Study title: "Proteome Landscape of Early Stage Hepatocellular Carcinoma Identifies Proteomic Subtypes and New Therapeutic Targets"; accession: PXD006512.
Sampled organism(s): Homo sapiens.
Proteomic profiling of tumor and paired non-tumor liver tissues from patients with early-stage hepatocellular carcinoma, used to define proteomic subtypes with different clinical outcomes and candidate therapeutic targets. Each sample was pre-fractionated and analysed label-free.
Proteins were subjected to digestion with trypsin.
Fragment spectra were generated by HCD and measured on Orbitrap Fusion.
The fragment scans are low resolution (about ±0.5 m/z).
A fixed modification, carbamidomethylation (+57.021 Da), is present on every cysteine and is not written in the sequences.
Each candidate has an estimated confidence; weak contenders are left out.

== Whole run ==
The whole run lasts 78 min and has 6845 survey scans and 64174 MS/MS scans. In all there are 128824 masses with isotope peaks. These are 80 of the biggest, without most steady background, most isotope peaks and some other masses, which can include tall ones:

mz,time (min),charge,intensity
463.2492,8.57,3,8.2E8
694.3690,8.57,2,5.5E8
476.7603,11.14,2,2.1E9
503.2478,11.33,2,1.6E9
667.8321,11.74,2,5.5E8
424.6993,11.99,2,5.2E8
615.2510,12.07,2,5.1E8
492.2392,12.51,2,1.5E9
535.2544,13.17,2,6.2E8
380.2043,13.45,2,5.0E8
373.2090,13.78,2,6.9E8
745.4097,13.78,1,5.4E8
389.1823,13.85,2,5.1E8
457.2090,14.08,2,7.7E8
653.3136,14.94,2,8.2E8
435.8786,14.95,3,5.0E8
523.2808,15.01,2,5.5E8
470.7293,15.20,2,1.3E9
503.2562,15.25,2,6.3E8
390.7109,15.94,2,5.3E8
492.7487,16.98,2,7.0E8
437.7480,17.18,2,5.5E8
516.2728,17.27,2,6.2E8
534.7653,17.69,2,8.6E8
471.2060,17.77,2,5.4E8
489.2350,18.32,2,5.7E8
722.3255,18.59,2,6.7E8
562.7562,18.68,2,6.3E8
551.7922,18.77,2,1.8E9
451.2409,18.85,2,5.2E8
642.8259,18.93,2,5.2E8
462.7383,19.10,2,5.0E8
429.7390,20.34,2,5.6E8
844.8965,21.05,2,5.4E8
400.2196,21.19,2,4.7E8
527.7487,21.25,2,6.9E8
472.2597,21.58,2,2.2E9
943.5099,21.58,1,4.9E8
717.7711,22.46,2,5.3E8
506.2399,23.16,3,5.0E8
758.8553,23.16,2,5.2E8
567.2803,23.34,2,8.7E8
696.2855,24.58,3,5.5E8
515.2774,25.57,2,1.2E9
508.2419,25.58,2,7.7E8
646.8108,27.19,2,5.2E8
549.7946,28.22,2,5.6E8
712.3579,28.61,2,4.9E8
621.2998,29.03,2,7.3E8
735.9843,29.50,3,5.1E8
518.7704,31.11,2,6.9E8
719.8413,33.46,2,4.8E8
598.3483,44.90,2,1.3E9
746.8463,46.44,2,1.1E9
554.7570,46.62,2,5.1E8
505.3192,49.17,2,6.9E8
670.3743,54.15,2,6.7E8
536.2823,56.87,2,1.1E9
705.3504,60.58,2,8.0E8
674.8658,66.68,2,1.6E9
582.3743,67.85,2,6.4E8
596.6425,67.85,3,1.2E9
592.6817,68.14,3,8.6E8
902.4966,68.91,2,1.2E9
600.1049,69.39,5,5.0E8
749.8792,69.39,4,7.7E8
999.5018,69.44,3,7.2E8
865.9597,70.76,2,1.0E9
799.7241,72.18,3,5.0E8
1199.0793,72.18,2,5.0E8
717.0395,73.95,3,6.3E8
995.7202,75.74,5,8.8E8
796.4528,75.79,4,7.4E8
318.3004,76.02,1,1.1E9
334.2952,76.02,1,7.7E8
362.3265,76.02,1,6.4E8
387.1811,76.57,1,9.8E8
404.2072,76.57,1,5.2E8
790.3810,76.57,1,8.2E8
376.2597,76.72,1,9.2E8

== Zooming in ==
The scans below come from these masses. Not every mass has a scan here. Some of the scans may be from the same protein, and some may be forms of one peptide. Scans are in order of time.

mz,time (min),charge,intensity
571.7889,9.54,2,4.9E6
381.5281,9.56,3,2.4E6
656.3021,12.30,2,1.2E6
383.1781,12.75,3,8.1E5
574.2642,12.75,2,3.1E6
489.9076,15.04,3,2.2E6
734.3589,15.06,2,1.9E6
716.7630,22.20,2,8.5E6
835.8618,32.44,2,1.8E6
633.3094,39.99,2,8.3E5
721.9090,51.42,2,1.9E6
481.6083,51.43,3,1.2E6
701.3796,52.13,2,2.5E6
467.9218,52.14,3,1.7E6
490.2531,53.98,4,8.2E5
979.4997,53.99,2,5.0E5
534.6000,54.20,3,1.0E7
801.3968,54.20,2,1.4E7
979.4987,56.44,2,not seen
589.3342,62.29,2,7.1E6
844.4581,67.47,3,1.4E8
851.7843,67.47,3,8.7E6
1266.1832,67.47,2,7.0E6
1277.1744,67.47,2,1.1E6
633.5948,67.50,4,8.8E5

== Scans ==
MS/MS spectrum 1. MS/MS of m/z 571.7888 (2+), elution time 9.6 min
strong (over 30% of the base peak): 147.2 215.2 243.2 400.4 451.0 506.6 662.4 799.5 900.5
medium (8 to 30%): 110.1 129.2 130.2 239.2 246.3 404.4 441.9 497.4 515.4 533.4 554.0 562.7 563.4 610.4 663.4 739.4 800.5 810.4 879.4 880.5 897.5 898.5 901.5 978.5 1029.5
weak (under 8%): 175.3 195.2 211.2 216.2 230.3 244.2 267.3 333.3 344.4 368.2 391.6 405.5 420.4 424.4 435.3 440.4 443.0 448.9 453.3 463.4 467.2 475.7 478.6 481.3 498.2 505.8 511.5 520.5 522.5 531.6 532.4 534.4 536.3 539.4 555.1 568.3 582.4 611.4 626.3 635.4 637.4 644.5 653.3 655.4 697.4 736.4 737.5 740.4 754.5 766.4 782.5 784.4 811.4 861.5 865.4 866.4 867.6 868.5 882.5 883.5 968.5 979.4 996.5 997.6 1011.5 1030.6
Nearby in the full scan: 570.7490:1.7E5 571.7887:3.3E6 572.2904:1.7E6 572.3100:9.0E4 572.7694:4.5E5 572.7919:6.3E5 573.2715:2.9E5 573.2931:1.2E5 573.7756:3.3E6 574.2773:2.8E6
Peaks accounted for: {"147.2": "y1 +K", "246.3": "y2 +V", "333.3": "y3 +S", "404.4": "y4 +A", "533.4": "y5 +E", "662.4": "y6 +E", "799.5": "y7 +H", "400.4": "y7^2", "900.5": "y8 +T", "451.0": "y8^2", "1029.5": "y9 +E", "243.2": "b2 +LE", "344.4": "b3 +T", "481.3": "b4 +H", "610.4": "b5 +E", "739.4": "b6 +E", "810.4": "b7 +A", "897.5": "b8 +S", "996.5": "b9 +V", "129.2": "y1-H2O", "130.2": "y1-NH3", "882.5": "y8-H2O", "441.9": "y8-H2O^2", "879.4": "b8-H2O", "978.5": "b9-H2O", "215.2": "a2", "453.3": "a4", "582.4": "a5", "515.4": "y9^2 or y5-H2O", "562.7": "parent-H2O^2", "110.1": "imm H", "405.5": "y4 isotope", "534.4": "y5 isotope", "611.4": "b5 isotope", "663.4": "y6 isotope", "740.4": "b6 isotope", "800.5": "y7 isotope", "811.4": "b7 isotope", "880.5": "b8-H2O isotope", "898.5": "b8 isotope", "901.5": "y8 isotope", "979.4": "b9-H2O isotope", "997.6": "b9 isotope", "1030.6": "y9 isotope"}
Possible identities:
1) LETHEEASVK (almost certain, 99%)
From: Hexokinase-4 (GCK, P35557)

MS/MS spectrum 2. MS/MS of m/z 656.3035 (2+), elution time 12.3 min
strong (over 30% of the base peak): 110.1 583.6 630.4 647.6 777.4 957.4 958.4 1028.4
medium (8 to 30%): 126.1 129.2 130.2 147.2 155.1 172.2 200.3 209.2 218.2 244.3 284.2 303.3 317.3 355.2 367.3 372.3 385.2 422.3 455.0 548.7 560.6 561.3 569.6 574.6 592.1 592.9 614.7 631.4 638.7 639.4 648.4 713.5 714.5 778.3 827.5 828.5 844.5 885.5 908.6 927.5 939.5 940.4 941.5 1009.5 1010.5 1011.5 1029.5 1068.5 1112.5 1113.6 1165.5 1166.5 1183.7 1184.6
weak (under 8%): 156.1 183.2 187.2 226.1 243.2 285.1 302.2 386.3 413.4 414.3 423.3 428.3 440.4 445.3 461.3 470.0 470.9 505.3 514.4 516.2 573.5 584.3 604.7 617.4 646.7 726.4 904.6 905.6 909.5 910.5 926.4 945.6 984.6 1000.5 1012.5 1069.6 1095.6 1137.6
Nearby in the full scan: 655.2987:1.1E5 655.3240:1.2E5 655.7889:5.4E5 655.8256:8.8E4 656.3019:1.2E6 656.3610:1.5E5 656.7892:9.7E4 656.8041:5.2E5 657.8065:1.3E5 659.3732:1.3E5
Peaks accounted for: {"147.2": "y1 +K", "284.2": "y2 +H", "355.2": "y3 +A", "726.4": "y6 +YAD[Cation:Na]", "827.5": "y7 +T", "926.4": "y8 +V", "1112.5": "y10 +GE", "1183.7": "y11 +A", "957.4": "b9", "1028.4": "b10 +A", "1165.5": "b11 +H", "183.2": "b2-NH3", "939.5": "b9-H2O", "940.4": "b9-NH3", "1011.5": "b10-NH3", "172.2": "a2", "1000.5": "a10", "1137.6": "a11", "583.6": "b11^2 or y11-H2O^2", "647.6": "parent-H2O^2", "110.1": "imm H", "828.5": "y7 isotope", "941.5": "b9-NH3 isotope", "958.4": "b9 isotope", "1012.5": "b10-NH3 isotope", "1029.5": "b10 isotope", "1113.6": "y10 isotope", "1184.6": "y11 isotope"}
Possible identities:
1) QAGEVTYADAHK with a sodium ion in place of a proton (+21.982 Da); the site is not settled (highly likely, 90%)
From: Serine/arginine-rich splicing factor 6 (SRSF6, Q13247) (or a close relative)

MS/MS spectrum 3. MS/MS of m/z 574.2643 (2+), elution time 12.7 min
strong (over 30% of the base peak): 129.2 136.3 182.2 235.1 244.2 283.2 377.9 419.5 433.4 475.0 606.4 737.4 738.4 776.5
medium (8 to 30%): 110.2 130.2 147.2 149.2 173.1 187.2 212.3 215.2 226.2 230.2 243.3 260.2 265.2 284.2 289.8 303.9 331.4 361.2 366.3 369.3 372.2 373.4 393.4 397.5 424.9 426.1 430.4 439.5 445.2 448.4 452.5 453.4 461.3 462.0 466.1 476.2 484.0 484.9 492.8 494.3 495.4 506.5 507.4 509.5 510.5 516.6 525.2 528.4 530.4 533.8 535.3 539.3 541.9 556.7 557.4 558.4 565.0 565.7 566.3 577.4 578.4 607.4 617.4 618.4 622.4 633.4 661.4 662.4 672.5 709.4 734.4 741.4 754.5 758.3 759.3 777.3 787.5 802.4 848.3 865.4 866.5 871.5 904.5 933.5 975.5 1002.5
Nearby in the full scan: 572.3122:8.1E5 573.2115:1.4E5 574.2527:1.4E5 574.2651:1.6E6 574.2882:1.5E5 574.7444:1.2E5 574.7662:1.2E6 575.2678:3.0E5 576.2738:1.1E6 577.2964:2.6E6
Peaks accounted for: {"182.2": "y1 +Y", "283.2": "y2 +T", "776.5": "y6", "904.5": "y7 +K", "129.2": "b2 +AG", "244.2": "b3 +D", "372.2": "b4 +K", "235.1": "b5^2 +P", "606.4": "b6 +H", "737.4": "b7 +M", "865.4": "b8 +Q", "433.4": "b8^2", "265.2": "y2-H2O", "661.4": "y5-H2O", "110.2": "imm H", "136.3": "imm Y", "607.4": "b6 isotope", "777.3": "y6 isotope", "866.5": "b8 isotope"}
Possible identities:
1) AGDKPHMQTY (almost certain, 99%)
From: Succinate dehydrogenase [ubiquinone] iron-sulfur subunit, mitochondrial (SDHB, P21912)

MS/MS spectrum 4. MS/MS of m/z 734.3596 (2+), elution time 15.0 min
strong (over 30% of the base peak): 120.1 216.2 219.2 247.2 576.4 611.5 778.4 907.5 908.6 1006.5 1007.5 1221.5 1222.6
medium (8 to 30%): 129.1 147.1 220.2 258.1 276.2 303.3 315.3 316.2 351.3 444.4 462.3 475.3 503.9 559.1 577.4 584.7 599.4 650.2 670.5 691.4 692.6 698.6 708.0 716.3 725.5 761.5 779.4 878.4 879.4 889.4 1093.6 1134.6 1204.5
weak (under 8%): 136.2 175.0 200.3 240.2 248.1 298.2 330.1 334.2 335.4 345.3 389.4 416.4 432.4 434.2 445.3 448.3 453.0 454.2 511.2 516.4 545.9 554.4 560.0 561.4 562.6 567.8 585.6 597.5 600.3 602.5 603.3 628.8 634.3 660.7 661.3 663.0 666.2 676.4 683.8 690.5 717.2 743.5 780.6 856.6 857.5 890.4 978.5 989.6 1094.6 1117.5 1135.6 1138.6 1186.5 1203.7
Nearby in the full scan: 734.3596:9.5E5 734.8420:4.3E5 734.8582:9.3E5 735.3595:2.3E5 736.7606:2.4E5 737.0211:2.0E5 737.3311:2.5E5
Peaks accounted for: {"147.1": "y1 +K", "303.3": "y2 +R", "475.3": "y4 +GD", "576.4": "y5 +T", "691.4": "y6 +D", "778.4": "y7 +S", "907.5": "y8 +E", "1006.5": "y9 +V", "503.9": "y9^2", "1134.6": "y10 +Q", "1221.5": "y11 +S", "611.5": "y11^2", "247.2": "b2 +FV", "334.2": "b3 +S", "462.3": "b4 +Q", "561.4": "b5 +V", "690.5": "b6 +E", "129.1": "y1-H2O", "761.5": "y7-NH3", "889.4": "y8-H2O", "989.6": "y9-NH3", "1117.5": "y10-NH3", "1203.7": "y11-H2O", "1204.5": "y11-NH3", "444.4": "b4-H2O", "219.2": "a2", "434.2": "a4", "725.5": "parent-H2O^2", "577.4": "y5 isotope", "779.4": "y7 isotope", "908.6": "y8 isotope", "1007.5": "y9 isotope", "1135.6": "y10 isotope", "1222.6": "y11 isotope"}
Possible identities:
1) FVSQVESDTGDRK (almost certain, 99%)
From: Hexokinase-4 (GCK, P35557)

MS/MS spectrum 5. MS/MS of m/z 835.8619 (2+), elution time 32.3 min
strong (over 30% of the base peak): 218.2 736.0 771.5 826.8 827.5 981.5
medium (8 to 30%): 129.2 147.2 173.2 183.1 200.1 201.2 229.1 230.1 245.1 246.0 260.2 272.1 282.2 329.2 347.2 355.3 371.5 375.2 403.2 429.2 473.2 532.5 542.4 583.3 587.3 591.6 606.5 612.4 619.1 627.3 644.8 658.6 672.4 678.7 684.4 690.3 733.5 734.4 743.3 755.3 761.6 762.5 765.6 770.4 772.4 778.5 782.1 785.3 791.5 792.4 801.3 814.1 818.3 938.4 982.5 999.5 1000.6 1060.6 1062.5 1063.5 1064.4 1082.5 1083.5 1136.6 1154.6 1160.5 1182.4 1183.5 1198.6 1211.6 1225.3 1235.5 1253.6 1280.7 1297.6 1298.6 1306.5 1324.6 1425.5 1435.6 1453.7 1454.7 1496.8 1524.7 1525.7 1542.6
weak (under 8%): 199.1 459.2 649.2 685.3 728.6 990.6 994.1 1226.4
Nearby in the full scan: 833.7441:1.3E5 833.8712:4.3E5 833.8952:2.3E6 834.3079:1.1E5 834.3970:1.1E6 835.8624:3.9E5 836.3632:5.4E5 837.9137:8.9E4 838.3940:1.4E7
Peaks accounted for: -
Possible identities: none found

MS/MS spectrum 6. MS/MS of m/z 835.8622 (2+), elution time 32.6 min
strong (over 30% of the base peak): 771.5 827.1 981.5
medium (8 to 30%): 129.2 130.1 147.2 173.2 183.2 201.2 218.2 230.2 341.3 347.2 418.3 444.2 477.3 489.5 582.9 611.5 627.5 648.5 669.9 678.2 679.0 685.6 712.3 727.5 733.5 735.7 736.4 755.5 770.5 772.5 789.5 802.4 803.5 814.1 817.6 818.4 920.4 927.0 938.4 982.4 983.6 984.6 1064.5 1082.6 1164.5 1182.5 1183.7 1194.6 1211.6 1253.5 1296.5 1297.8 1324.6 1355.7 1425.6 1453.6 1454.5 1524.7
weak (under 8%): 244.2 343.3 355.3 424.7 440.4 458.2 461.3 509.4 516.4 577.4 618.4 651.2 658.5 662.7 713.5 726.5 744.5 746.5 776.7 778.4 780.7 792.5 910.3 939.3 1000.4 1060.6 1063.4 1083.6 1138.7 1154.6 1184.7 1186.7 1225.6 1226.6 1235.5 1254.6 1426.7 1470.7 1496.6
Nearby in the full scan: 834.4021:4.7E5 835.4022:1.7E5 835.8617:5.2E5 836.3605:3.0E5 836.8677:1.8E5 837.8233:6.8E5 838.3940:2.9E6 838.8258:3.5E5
Peaks accounted for: {"147.2": "y1 +K", "218.2": "y2 +A", "347.2": "y3 +E", "418.3": "y4 +A", "489.5": "y5 +A", "733.5": "y7 +PF", "1060.6": "y10 +TPE", "1211.6": "y11 +E[Cation:Na]", "1355.7": "y13 +GS", "1470.7": "y14 +D", "771.5": "y15^2 +A", "201.2": "b2 +EA", "712.3": "b7", "938.4": "b9 +PE", "1182.5": "b11 +PF", "1253.5": "b12 +A", "1324.6": "b13 +A", "1453.6": "b14 +E", "1524.7": "b15 +A", "129.2": "y1-H2O", "618.4": "y6-H2O", "1194.6": "y11-NH3", "183.2": "b2-H2O", "355.3": "b4-H2O", "920.4": "b9-H2O", "1164.5": "b11-H2O", "173.2": "a2", "910.3": "a9", "1154.6": "a11", "1225.6": "a12", "1425.6": "a14", "1496.6": "a15", "827.1": "parent-H2O^2", "939.3": "b9 isotope", "1254.6": "b12 isotope", "1454.5": "b14 isotope"}
Possible identities:
1) EADGSETPEPFAAEAK, carrying a sodium ion in place of a proton (+21.982 Da) at an undetermined site (highly likely, 90%)
From: Staphylococcal nuclease domain-containing protein 1 (SND1, Q7KZF4)

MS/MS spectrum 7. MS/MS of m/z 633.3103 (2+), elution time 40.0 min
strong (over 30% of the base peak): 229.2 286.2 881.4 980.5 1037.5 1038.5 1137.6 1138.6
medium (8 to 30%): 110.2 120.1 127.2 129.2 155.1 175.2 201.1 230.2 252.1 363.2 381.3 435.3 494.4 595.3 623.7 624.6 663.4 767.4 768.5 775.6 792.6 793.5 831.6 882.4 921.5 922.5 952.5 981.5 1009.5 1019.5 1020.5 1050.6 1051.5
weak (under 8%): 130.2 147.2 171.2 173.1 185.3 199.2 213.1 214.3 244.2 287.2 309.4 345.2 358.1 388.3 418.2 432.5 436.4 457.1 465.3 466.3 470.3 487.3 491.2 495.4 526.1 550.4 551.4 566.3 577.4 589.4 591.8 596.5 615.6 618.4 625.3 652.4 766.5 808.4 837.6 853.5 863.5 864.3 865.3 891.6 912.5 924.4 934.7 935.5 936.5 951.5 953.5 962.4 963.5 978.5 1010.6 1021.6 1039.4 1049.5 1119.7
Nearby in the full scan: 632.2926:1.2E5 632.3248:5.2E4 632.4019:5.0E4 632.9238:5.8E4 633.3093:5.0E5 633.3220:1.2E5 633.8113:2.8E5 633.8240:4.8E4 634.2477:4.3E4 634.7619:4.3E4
Peaks accounted for: {"229.2": "y2 +PL", "286.2": "y3 +G", "252.1": "b2 +HN", "381.3": "b3 +E", "494.4": "b4 +L", "595.3": "b5 +T", "652.4": "b6 +G", "767.4": "b7 +D", "881.4": "b8 +N", "980.5": "b9 +V", "1037.5": "b10 +G", "363.2": "b3-H2O", "577.4": "b5-H2O", "864.3": "b8-NH3", "962.4": "b9-H2O", "963.5": "b9-NH3", "1019.5": "b10-H2O", "1020.5": "b10-NH3", "466.3": "a4", "853.5": "a8", "952.5": "a9", "1009.5": "a10", "624.6": "parent-H2O^2", "495.4": "b4 isotope", "865.3": "b8-NH3 isotope", "882.4": "b8 isotope", "981.5": "b9 isotope", "1021.6": "b10-NH3 isotope"}
Possible identities:
1) HNELTGDNVGPL (almost certain, 99%)
From: CDGSH iron-sulfur domain-containing protein 2 (CISD2, Q8N5K1)

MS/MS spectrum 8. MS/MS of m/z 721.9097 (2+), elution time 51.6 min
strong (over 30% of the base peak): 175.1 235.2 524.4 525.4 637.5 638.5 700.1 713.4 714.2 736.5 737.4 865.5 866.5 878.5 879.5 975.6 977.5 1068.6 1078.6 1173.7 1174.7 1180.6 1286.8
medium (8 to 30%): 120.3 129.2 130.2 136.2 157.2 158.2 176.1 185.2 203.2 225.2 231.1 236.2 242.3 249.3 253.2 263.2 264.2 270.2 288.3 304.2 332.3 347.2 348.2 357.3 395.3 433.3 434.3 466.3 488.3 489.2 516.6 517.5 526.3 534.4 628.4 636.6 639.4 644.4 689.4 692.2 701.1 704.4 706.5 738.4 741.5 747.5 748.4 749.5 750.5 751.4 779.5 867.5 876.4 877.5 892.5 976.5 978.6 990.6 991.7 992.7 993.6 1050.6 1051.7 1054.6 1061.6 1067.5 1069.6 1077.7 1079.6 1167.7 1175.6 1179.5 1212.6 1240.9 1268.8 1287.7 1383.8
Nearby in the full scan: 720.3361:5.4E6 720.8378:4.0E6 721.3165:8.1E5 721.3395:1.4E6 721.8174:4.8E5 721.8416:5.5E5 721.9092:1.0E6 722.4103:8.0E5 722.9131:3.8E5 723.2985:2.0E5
Peaks accounted for: {"175.1": "y1 +R", "751.4": "y7", "977.5": "y9 +PE", "1173.7": "y11 +PV", "1286.8": "y12 +L", "270.2": "b2 +RL", "466.3": "b4 +PV", "692.2": "b6 +PE", "779.5": "b7 +S", "892.5": "b8 +I", "993.6": "b9 +T", "1050.6": "b10 +G", "1268.8": "b12 +FA", "157.2": "y1-H2O", "433.3": "y4-NH3", "253.2": "b2-NH3", "975.6": "b9-H2O", "129.2": "a1", "242.3": "a2", "713.4": "parent-H2O^2", "120.3": "imm F", "976.5": "b9-H2O isotope", "978.6": "y9 isotope", "1051.7": "b10 isotope", "1174.7": "y11 isotope", "1287.7": "y12 isotope"}
Possible identities:
1) RLPVPESITGFAR (almost certain, 99%)
From: CDGSH iron-sulfur domain-containing protein 2 (CISD2, Q8N5K1)

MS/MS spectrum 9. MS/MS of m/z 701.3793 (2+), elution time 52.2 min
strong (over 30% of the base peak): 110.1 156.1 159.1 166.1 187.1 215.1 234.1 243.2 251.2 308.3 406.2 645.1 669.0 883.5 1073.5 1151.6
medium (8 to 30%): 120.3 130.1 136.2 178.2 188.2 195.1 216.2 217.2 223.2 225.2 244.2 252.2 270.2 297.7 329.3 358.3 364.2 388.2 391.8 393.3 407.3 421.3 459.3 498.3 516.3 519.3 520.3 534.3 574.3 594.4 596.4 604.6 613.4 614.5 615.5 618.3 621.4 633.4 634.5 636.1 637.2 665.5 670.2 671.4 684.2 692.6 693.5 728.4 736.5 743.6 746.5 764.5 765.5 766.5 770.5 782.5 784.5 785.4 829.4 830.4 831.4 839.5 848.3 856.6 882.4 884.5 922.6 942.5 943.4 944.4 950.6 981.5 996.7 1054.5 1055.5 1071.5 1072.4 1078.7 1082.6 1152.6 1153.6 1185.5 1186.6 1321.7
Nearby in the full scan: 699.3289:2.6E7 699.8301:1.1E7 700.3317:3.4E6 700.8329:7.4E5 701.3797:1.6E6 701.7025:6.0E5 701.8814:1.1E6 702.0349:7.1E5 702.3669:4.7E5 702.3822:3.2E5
Peaks accounted for: {"156.1": "y1 +H", "243.2": "y2 +S", "406.2": "y3 +Y", "519.3": "y4 +I", "618.3": "y5 +V", "882.4": "y7 +TY", "981.5": "y8 +V", "1151.6": "y10 +GL", "645.1": "y11^2 +H", "251.2": "b2 +LH", "308.3": "b3 +G", "421.3": "b4 +L", "621.4": "b6 +VT", "784.5": "b7 +Y", "883.5": "b8 +V", "996.7": "b9 +I", "388.2": "y3-H2O", "766.5": "b7-H2O", "223.2": "a2", "692.6": "parent-H2O^2", "110.1": "imm H", "136.2": "imm Y", "884.5": "b8 isotope", "1152.6": "y10 isotope"}
Possible identities:
1) LHGLVTYVIYSH (almost certain, 99%)
From: Glycine N-acyltransferase (GLYAT, Q6IB77)

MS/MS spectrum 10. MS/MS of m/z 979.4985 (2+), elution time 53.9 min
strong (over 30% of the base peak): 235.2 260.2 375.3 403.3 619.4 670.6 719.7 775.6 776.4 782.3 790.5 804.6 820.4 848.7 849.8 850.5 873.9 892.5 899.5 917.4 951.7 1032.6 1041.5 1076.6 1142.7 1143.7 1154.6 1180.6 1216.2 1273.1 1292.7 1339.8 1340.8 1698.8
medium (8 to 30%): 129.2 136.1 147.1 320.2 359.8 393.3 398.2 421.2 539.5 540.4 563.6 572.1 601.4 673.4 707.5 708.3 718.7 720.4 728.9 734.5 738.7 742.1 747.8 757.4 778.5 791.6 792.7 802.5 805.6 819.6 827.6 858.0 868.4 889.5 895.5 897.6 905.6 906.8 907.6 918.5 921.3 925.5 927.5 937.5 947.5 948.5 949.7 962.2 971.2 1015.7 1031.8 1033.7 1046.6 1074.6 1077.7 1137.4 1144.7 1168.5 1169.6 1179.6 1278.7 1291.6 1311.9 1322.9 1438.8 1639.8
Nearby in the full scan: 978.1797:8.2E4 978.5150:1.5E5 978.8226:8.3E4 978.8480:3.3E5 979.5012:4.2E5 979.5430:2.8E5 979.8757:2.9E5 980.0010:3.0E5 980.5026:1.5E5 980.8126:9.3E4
Peaks accounted for: {"147.1": "y1 +K", "260.2": "y2 +L", "375.3": "y3 +N[Deamidated]", "619.4": "y5 +PF", "790.5": "y7 +GN", "927.5": "y8 +H", "1041.5": "y9 +N", "1154.6": "y10 +I", "1291.6": "y11 +H", "1438.8": "y12 +F", "820.4": "y14^2 +TV", "848.7": "y15^2 +G", "320.2": "b3 +VYG", "421.2": "b4 +T", "804.6": "b7 +VFH", "917.4": "b8 +I", "1168.5": "b10 +NH", "1339.8": "b12 +GN", "1698.8": "b15 +PFN[Deamidated]", "129.2": "y1-H2O", "601.4": "y5-H2O", "403.3": "b4-H2O", "235.2": "a2", "393.3": "a4", "776.4": "a7", "889.5": "a8", "136.1": "imm Y", "918.5": "b8 isotope", "1169.6": "b10 isotope", "1340.8": "b12 isotope"}
Possible identities:
1) VYGTVFHINHGNPFN[Deamidated]LK (almost certain, 99%)
From: Glycine N-acyltransferase (GLYAT, Q6IB77)

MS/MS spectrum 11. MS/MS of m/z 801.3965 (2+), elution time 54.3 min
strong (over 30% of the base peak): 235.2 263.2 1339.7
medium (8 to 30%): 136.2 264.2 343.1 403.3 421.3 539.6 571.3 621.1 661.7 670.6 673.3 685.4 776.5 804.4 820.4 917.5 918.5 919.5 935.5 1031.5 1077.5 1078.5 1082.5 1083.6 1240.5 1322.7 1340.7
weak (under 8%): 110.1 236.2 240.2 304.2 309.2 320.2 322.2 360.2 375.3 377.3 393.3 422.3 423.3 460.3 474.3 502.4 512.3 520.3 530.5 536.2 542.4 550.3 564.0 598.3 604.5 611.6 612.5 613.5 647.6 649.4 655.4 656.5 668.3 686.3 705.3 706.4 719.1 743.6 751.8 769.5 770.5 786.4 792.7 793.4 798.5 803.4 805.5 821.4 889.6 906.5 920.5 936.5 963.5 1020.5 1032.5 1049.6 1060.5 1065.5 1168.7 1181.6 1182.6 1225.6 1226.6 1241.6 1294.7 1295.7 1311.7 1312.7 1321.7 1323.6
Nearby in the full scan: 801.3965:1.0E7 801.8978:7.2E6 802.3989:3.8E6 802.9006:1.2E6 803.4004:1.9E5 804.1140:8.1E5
Against scan 10, the neutral mass is about 356.20 Da lighter. The peaks in common include that scan's b3, b4, b7, b8 and b10. Shifted by that mass: that scan's y8 to 571.3 (y5 here), y9 to 685.4 (y6 here), y10 to 798.5 (y7 here), y11 to 935.5 (y8 here), y12 to 1082.5 (y9 here).
Peaks accounted for: {"377.3": "y3 +NPF", "571.3": "y5 +HG", "685.4": "y6 +N", "798.5": "y7 +I", "935.5": "y8 +H", "1082.5": "y9 +F", "1181.6": "y10 +V", "1339.7": "y12 +GT", "320.2": "b3 +VYG", "421.3": "b4 +T", "520.3": "b5 +V", "804.4": "b7 +FH", "917.5": "b8 +I", "1031.5": "b9 +N", "1168.7": "b10 +H", "1225.6": "b11 +G", "360.2": "y3-NH3", "668.3": "y6-NH3", "1065.5": "y9-NH3", "403.3": "b4-H2O", "502.4": "b5-H2O", "649.4": "b6-H2O", "786.4": "b7-H2O", "235.2": "a2", "393.3": "a4", "776.5": "a7", "889.6": "a8", "1311.7": "a12", "263.2": "y2 or b2", "670.6": "y12^2 or b12^2", "1322.7": "b12-NH3 or y12-NH3", "110.1": "imm H", "136.2": "imm Y", "422.3": "b4 isotope", "686.3": "y6 isotope", "805.5": "b7 isotope", "936.5": "y8 isotope", "1032.5": "b9 isotope", "1083.6": "y9 isotope", "1182.6": "y10 isotope", "1226.6": "b11 isotope", "1340.7": "y12 isotope"}
Possible identities:
1) VYGTVFHINHGNPF (almost certain, 99%)
From: Glycine N-acyltransferase (GLYAT, Q6IB77)

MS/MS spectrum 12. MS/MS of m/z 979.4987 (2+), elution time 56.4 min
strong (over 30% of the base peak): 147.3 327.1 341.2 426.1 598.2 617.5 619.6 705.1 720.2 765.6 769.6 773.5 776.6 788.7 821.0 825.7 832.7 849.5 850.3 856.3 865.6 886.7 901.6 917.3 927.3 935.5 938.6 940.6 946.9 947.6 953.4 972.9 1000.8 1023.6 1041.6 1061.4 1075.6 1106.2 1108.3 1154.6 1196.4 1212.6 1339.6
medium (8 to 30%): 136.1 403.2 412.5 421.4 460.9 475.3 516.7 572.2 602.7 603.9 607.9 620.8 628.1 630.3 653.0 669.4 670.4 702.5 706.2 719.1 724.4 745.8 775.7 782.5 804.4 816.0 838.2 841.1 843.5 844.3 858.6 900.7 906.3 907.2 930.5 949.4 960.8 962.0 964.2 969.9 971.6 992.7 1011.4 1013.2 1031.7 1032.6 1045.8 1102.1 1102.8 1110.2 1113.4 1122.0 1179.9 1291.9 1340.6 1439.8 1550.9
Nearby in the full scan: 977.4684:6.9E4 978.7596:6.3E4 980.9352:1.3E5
Peaks accounted for: {"147.3": "y1 +K", "619.6": "y5", "927.3": "y8 +HGN", "1041.6": "y9 +N", "1154.6": "y10 +I", "1291.9": "y11 +H", "720.2": "y12^2 +F", "769.6": "y13^2 +V", "421.4": "b4", "804.4": "b7 +VFH", "917.3": "b8 +I", "1031.7": "b9 +N", "1339.6": "b12 +HGN", "403.2": "b4-H2O", "136.1": "imm Y", "1340.6": "b12 isotope"}
Possible identities:
1) VYGTVFHINHGNPFN[Deamidated]LK (about even, 40%)
From: Glycine N-acyltransferase (GLYAT, Q6IB77), if the peptide is right

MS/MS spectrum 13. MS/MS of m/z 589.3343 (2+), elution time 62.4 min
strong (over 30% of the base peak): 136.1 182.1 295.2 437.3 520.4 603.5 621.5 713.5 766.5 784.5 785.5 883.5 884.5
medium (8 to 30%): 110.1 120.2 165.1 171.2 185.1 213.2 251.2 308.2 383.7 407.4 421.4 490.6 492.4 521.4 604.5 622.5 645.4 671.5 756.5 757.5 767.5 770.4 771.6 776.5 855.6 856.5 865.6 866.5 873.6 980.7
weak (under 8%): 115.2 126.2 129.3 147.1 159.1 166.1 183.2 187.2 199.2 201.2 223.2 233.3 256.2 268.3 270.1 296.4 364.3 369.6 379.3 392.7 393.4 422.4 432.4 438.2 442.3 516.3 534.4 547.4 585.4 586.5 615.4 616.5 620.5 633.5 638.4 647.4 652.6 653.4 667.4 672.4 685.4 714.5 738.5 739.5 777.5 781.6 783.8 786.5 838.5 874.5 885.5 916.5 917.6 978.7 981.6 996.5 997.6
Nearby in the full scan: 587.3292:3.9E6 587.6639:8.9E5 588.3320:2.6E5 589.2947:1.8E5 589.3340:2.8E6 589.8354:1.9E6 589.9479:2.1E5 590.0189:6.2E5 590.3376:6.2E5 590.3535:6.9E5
Compared with scan 9, this peptide measures about 224.09 Da lighter. Recurring here: that scan's b2, b3, b4, b6, b7 and b8. Moved by the same mass: that scan's y3 to 182.1 (y1 here), y4 to 295.2 (y2 here), y8 to 757.5 (y6 here).
Peaks accounted for: {"182.1": "y1 +Y", "295.2": "y2 +I", "757.5": "y6", "251.2": "b2 +LH", "308.2": "b3 +G", "421.4": "b4 +L", "520.4": "b5 +V", "621.5": "b6 +T", "784.5": "b7 +Y", "883.5": "b8 +V", "165.1": "y1-NH3", "739.5": "y6-H2O", "233.3": "b2-H2O", "603.5": "b6-H2O", "766.5": "b7-H2O", "865.6": "b8-H2O", "223.2": "a2", "393.4": "a4", "492.4": "a5", "756.5": "a7", "855.6": "a8", "110.1": "imm H", "136.1": "imm Y", "422.4": "b4 isotope", "521.4": "b5 isotope", "604.5": "b6-H2O isotope", "622.5": "b6 isotope", "767.5": "b7-H2O isotope", "785.5": "b7 isotope", "884.5": "b8 isotope"}
Possible identities:
1) LHGLVTYVIY (almost certain, 99%)
From: Glycine N-acyltransferase (GLYAT, Q6IB77)

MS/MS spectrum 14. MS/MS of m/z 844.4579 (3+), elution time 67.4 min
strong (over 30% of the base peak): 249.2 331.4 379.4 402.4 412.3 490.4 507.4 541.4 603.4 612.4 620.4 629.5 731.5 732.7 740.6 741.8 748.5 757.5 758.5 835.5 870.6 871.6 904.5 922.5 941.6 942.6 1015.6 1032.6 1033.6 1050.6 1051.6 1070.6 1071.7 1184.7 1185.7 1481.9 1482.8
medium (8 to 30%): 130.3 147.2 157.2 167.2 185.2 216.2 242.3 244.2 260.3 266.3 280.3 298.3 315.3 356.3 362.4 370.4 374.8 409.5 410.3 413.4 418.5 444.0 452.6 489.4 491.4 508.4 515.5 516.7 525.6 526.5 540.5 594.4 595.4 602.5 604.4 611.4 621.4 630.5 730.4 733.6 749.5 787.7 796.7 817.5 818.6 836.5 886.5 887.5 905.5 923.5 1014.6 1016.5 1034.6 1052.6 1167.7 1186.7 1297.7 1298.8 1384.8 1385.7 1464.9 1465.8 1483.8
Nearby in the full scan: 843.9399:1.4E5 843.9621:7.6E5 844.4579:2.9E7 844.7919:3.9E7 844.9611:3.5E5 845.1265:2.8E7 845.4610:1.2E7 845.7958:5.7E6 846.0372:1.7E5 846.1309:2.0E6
Peaks accounted for: {"147.2": "y1 +K", "260.3": "y2 +I", "331.4": "y3 +A", "402.4": "y4 +A", "515.5": "y5 +L", "629.5": "y6 +N", "315.3": "y6^2", "757.5": "y7 +Q", "870.6": "y8 +I", "941.6": "y9 +A", "1070.6": "y10 +E", "1184.7": "y11 +N", "1297.7": "y12 +L", "1384.8": "y13 +S", "1481.9": "y14 +P", "741.8": "y14^2", "266.3": "b2 +QH", "507.4": "b4 +LQ", "620.4": "b5 +I", "748.5": "b6 +Q", "374.8": "b6^2", "835.5": "b7 +S", "418.5": "b7^2", "922.5": "b8 +S", "1050.6": "b9 +Q", "731.5": "b13^2", "242.3": "y2-H2O", "1167.7": "y11-NH3", "1464.9": "y14-NH3", "489.4": "b4-H2O", "602.5": "b5-H2O", "603.4": "b5-NH3", "730.4": "b6-H2O", "817.5": "b7-H2O", "904.5": "b8-H2O", "1032.6": "b9-H2O", "379.4": "b3 or y7^2", "508.4": "b4 isotope", "604.4": "b5-NH3 isotope", "621.4": "b5 isotope", "630.5": "y6 isotope", "749.5": "b6 isotope", "758.5": "y7 isotope", "836.5": "b7 isotope", "871.6": "y8 isotope", "923.5": "b8 isotope", "942.6": "y9 isotope", "1051.6": "b9 isotope", "1071.7": "y10 isotope", "1185.7": "y11 isotope", "1298.8": "y12 isotope", "1385.7": "y13 isotope", "1482.8": "y14 isotope"}
Possible identities:
1) QHLQIQSSQPSLNEAIQNLAAIK (almost certain, 99%)
From: Glycine N-acyltransferase (GLYAT, Q6IB77)

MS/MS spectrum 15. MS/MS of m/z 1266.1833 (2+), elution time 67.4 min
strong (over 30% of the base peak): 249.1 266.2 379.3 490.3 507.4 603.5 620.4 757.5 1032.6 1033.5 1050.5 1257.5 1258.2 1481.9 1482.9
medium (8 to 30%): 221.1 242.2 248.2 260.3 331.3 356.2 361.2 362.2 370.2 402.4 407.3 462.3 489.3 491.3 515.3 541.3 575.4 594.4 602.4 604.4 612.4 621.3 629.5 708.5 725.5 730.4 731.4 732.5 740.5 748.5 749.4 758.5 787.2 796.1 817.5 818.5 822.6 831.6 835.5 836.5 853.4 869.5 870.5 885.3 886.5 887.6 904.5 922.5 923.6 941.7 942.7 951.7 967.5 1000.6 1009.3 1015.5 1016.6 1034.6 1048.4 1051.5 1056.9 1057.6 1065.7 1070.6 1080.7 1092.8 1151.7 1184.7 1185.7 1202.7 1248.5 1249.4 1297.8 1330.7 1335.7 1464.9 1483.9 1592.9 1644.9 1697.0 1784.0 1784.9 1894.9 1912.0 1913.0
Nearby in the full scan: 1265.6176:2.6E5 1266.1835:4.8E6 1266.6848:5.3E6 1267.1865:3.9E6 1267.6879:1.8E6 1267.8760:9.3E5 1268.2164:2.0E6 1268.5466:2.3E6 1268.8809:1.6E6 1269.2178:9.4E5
The same neutral mass as scan 14, in a different charge state and at about the same time. Shared peaks include scan 14's y6, y7, y8, y9, y10, y11, y12 and y14.
Peaks accounted for: {"260.3": "y2 +IK", "331.3": "y3 +A", "402.4": "y4 +A", "515.3": "y5 +L", "629.5": "y6 +N", "757.5": "y7 +Q", "870.5": "y8 +I", "941.7": "y9 +A", "1070.6": "y10 +E", "1184.7": "y11 +N", "1297.8": "y12 +L", "1481.9": "y14 +PS", "1697.0": "y16 +SQ", "1784.0": "y17 +S", "1912.0": "y18 +Q", "266.2": "b2 +QH", "379.3": "b3 +L", "507.4": "b4 +Q", "620.4": "b5 +I", "748.5": "b6 +Q", "835.5": "b7 +S", "922.5": "b8 +S", "1050.5": "b9 +Q", "831.6": "b15^2", "1065.7": "b19^2", "242.2": "y2-H2O", "612.4": "y6-NH3", "740.5": "y7-NH3", "1464.9": "y14-NH3", "1592.9": "y15-NH3", "248.2": "b2-H2O", "249.1": "b2-NH3", "361.2": "b3-H2O", "362.2": "b3-NH3", "489.3": "b4-H2O", "490.3": "b4-NH3", "602.4": "b5-H2O", "730.4": "b6-H2O", "731.4": "b6-NH3", "817.5": "b7-H2O", "818.5": "b7-NH3", "904.5": "b8-H2O", "1032.6": "b9-H2O", "1330.7": "b12-NH3", "1644.9": "b15-NH3", "1257.5": "parent-H2O^2", "491.3": "b4-NH3 isotope", "621.3": "b5 isotope", "732.5": "b6-NH3 isotope", "749.4": "b6 isotope", "758.5": "y7 isotope", "836.5": "b7 isotope", "942.7": "y9 isotope", "1051.5": "b9 isotope", "1185.7": "y11 isotope", "1482.9": "y14 isotope", "1784.9": "y17 isotope", "1913.0": "y18 isotope"}
Possible identities:
1) QHLQIQSSQPSLNEAIQNLAAIK (almost certain, 99%)
From: Glycine N-acyltransferase (GLYAT, Q6IB77)

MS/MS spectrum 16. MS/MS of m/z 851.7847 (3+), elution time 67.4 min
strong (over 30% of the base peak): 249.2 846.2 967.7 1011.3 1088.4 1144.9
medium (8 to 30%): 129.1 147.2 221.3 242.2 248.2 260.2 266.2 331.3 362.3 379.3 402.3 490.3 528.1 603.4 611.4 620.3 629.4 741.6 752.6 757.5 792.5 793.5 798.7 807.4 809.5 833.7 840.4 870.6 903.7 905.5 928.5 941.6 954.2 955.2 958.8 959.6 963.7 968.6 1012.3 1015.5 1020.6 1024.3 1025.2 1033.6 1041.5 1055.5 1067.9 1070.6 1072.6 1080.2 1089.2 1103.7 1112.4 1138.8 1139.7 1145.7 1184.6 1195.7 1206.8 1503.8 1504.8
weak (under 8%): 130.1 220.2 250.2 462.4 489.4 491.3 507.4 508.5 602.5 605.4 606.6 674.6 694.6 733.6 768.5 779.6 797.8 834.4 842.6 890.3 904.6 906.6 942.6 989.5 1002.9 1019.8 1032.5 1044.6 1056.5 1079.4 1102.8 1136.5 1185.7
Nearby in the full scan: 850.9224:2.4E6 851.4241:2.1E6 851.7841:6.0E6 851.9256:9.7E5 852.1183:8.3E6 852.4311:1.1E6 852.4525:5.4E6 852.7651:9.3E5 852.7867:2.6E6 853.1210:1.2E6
Compared with scan 15, this peptide measures about 21.98 Da heavier. Recurring here: that scan's b5, y2, y3, y4, y6, y7, y8 and y9. Moved by the same mass, divided by the ion's charge: that scan's b15^2 to 842.6, y11 to 1206.8, y14 to 1503.8.
Peaks accounted for: {"147.2": "y1 +K", "260.2": "y2 +I", "331.3": "y3 +A", "402.3": "y4 +A", "629.4": "y6 +NL", "757.5": "y7 +Q", "870.6": "y8 +I", "941.6": "y9 +A", "1206.8": "y11 +NE[Cation:Na]", "1503.8": "y14 +PSL", "752.6": "y14^2", "903.7": "y17^2 +SSQ", "967.7": "y18^2 +Q", "1024.3": "y19^2 +I", "1088.4": "y20^2 +Q", "1144.9": "y21^2 +L", "266.2": "b2 +QH", "379.3": "b3 +L", "507.4": "b4 +Q", "620.3": "b5 +I", "674.6": "b12^2", "842.6": "b15^2 +NE[Cation:Na]A", "1112.4": "b20^2", "129.1": "y1-H2O", "242.2": "y2-H2O", "611.4": "y6-H2O", "248.2": "b2-H2O", "249.2": "b2-NH3", "362.3": "b3-NH3", "489.4": "b4-H2O", "490.3": "b4-NH3", "602.5": "b5-H2O", "603.4": "b5-NH3", "905.5": "b8-NH3", "1032.5": "b9-H2O", "1033.6": "b9-NH3", "954.2": "b17-H2O^2", "1011.3": "b18-H2O^2", "1138.8": "b21-H2O^2", "846.2": "parent-H2O^3", "491.3": "b4-NH3 isotope", "942.6": "y9 isotope", "1504.8": "y14 isotope"}
Possible identities:
1) QHLQIQSSQPSLNEAIQNLAAIK and a sodium ion in place of a proton (+21.982 Da), position not fixed by the fragments (highly likely, 90%)
From: Glycine N-acyltransferase (GLYAT, Q6IB77)

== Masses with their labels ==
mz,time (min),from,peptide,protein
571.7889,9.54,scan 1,LETHEEASVK,GCK
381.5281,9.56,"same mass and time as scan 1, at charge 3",LETHEEASVK,GCK
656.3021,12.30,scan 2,"QAGEVTYADAHK plus a sodium ion in place of a proton (+21.982 Da), site not determined",SRSF6 (or a close relative)
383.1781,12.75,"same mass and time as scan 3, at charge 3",AGDKPHMQTY,SDHB
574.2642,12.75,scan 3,AGDKPHMQTY,SDHB
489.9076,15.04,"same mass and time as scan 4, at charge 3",FVSQVESDTGDRK,GCK
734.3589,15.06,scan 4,FVSQVESDTGDRK,GCK
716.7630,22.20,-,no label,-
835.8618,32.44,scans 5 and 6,EADGSETPEPFAAEAK with a sodium ion in place of a proton (+21.982 Da) (unlocalised),SND1
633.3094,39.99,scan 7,HNELTGDNVGPL,CISD2
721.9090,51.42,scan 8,RLPVPESITGFAR,CISD2
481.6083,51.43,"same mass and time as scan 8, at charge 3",RLPVPESITGFAR,CISD2
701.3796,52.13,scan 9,LHGLVTYVIYSH,GLYAT
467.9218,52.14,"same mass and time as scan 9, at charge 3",LHGLVTYVIYSH,GLYAT
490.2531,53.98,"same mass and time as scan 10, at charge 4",VYGTVFHINHGNPFN[Deamidated]LK,GLYAT
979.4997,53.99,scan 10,VYGTVFHINHGNPFN[Deamidated]LK,GLYAT
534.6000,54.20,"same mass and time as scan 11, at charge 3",VYGTVFHINHGNPF,GLYAT
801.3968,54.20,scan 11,VYGTVFHINHGNPF,GLYAT
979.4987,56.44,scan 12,VYGTVFHINHGNPFN[Deamidated]LK (only a guess),"GLYAT, if the peptide is right"
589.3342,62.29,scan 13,LHGLVTYVIY,GLYAT
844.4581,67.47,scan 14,QHLQIQSSQPSLNEAIQNLAAIK,GLYAT
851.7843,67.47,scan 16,"QHLQIQSSQPSLNEAIQNLAAIK plus a sodium ion in place of a proton (+21.982 Da), site not determined",GLYAT
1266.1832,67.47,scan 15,QHLQIQSSQPSLNEAIQNLAAIK,GLYAT
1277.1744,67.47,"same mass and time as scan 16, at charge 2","QHLQIQSSQPSLNEAIQNLAAIK plus a sodium ion in place of a proton (+21.982 Da), site not determined",GLYAT
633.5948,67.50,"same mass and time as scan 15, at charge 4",QHLQIQSSQPSLNEAIQNLAAIK,GLYAT

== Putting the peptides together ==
- Scans 1 and 4: 2 peptides of Hexokinase-4 (GCK, P35557). These scans cover residues 47-56 and 334-346 of its 465 residues.
- Scans 7 and 8: 2 peptides of CDGSH iron-sulfur domain-containing protein 2 (CISD2, Q8N5K1). These scans cover residues 20-32 and 117-128 of its 135 residues.
- Scans 9, 10, 11, 13, 14, 15 and 16: 5 peptides of Glycine N-acyltransferase (GLYAT, Q6IB77). These scans cover residues 28-44, 100-122 and 239-250 of its 296 residues. Scan 12 may belong here too.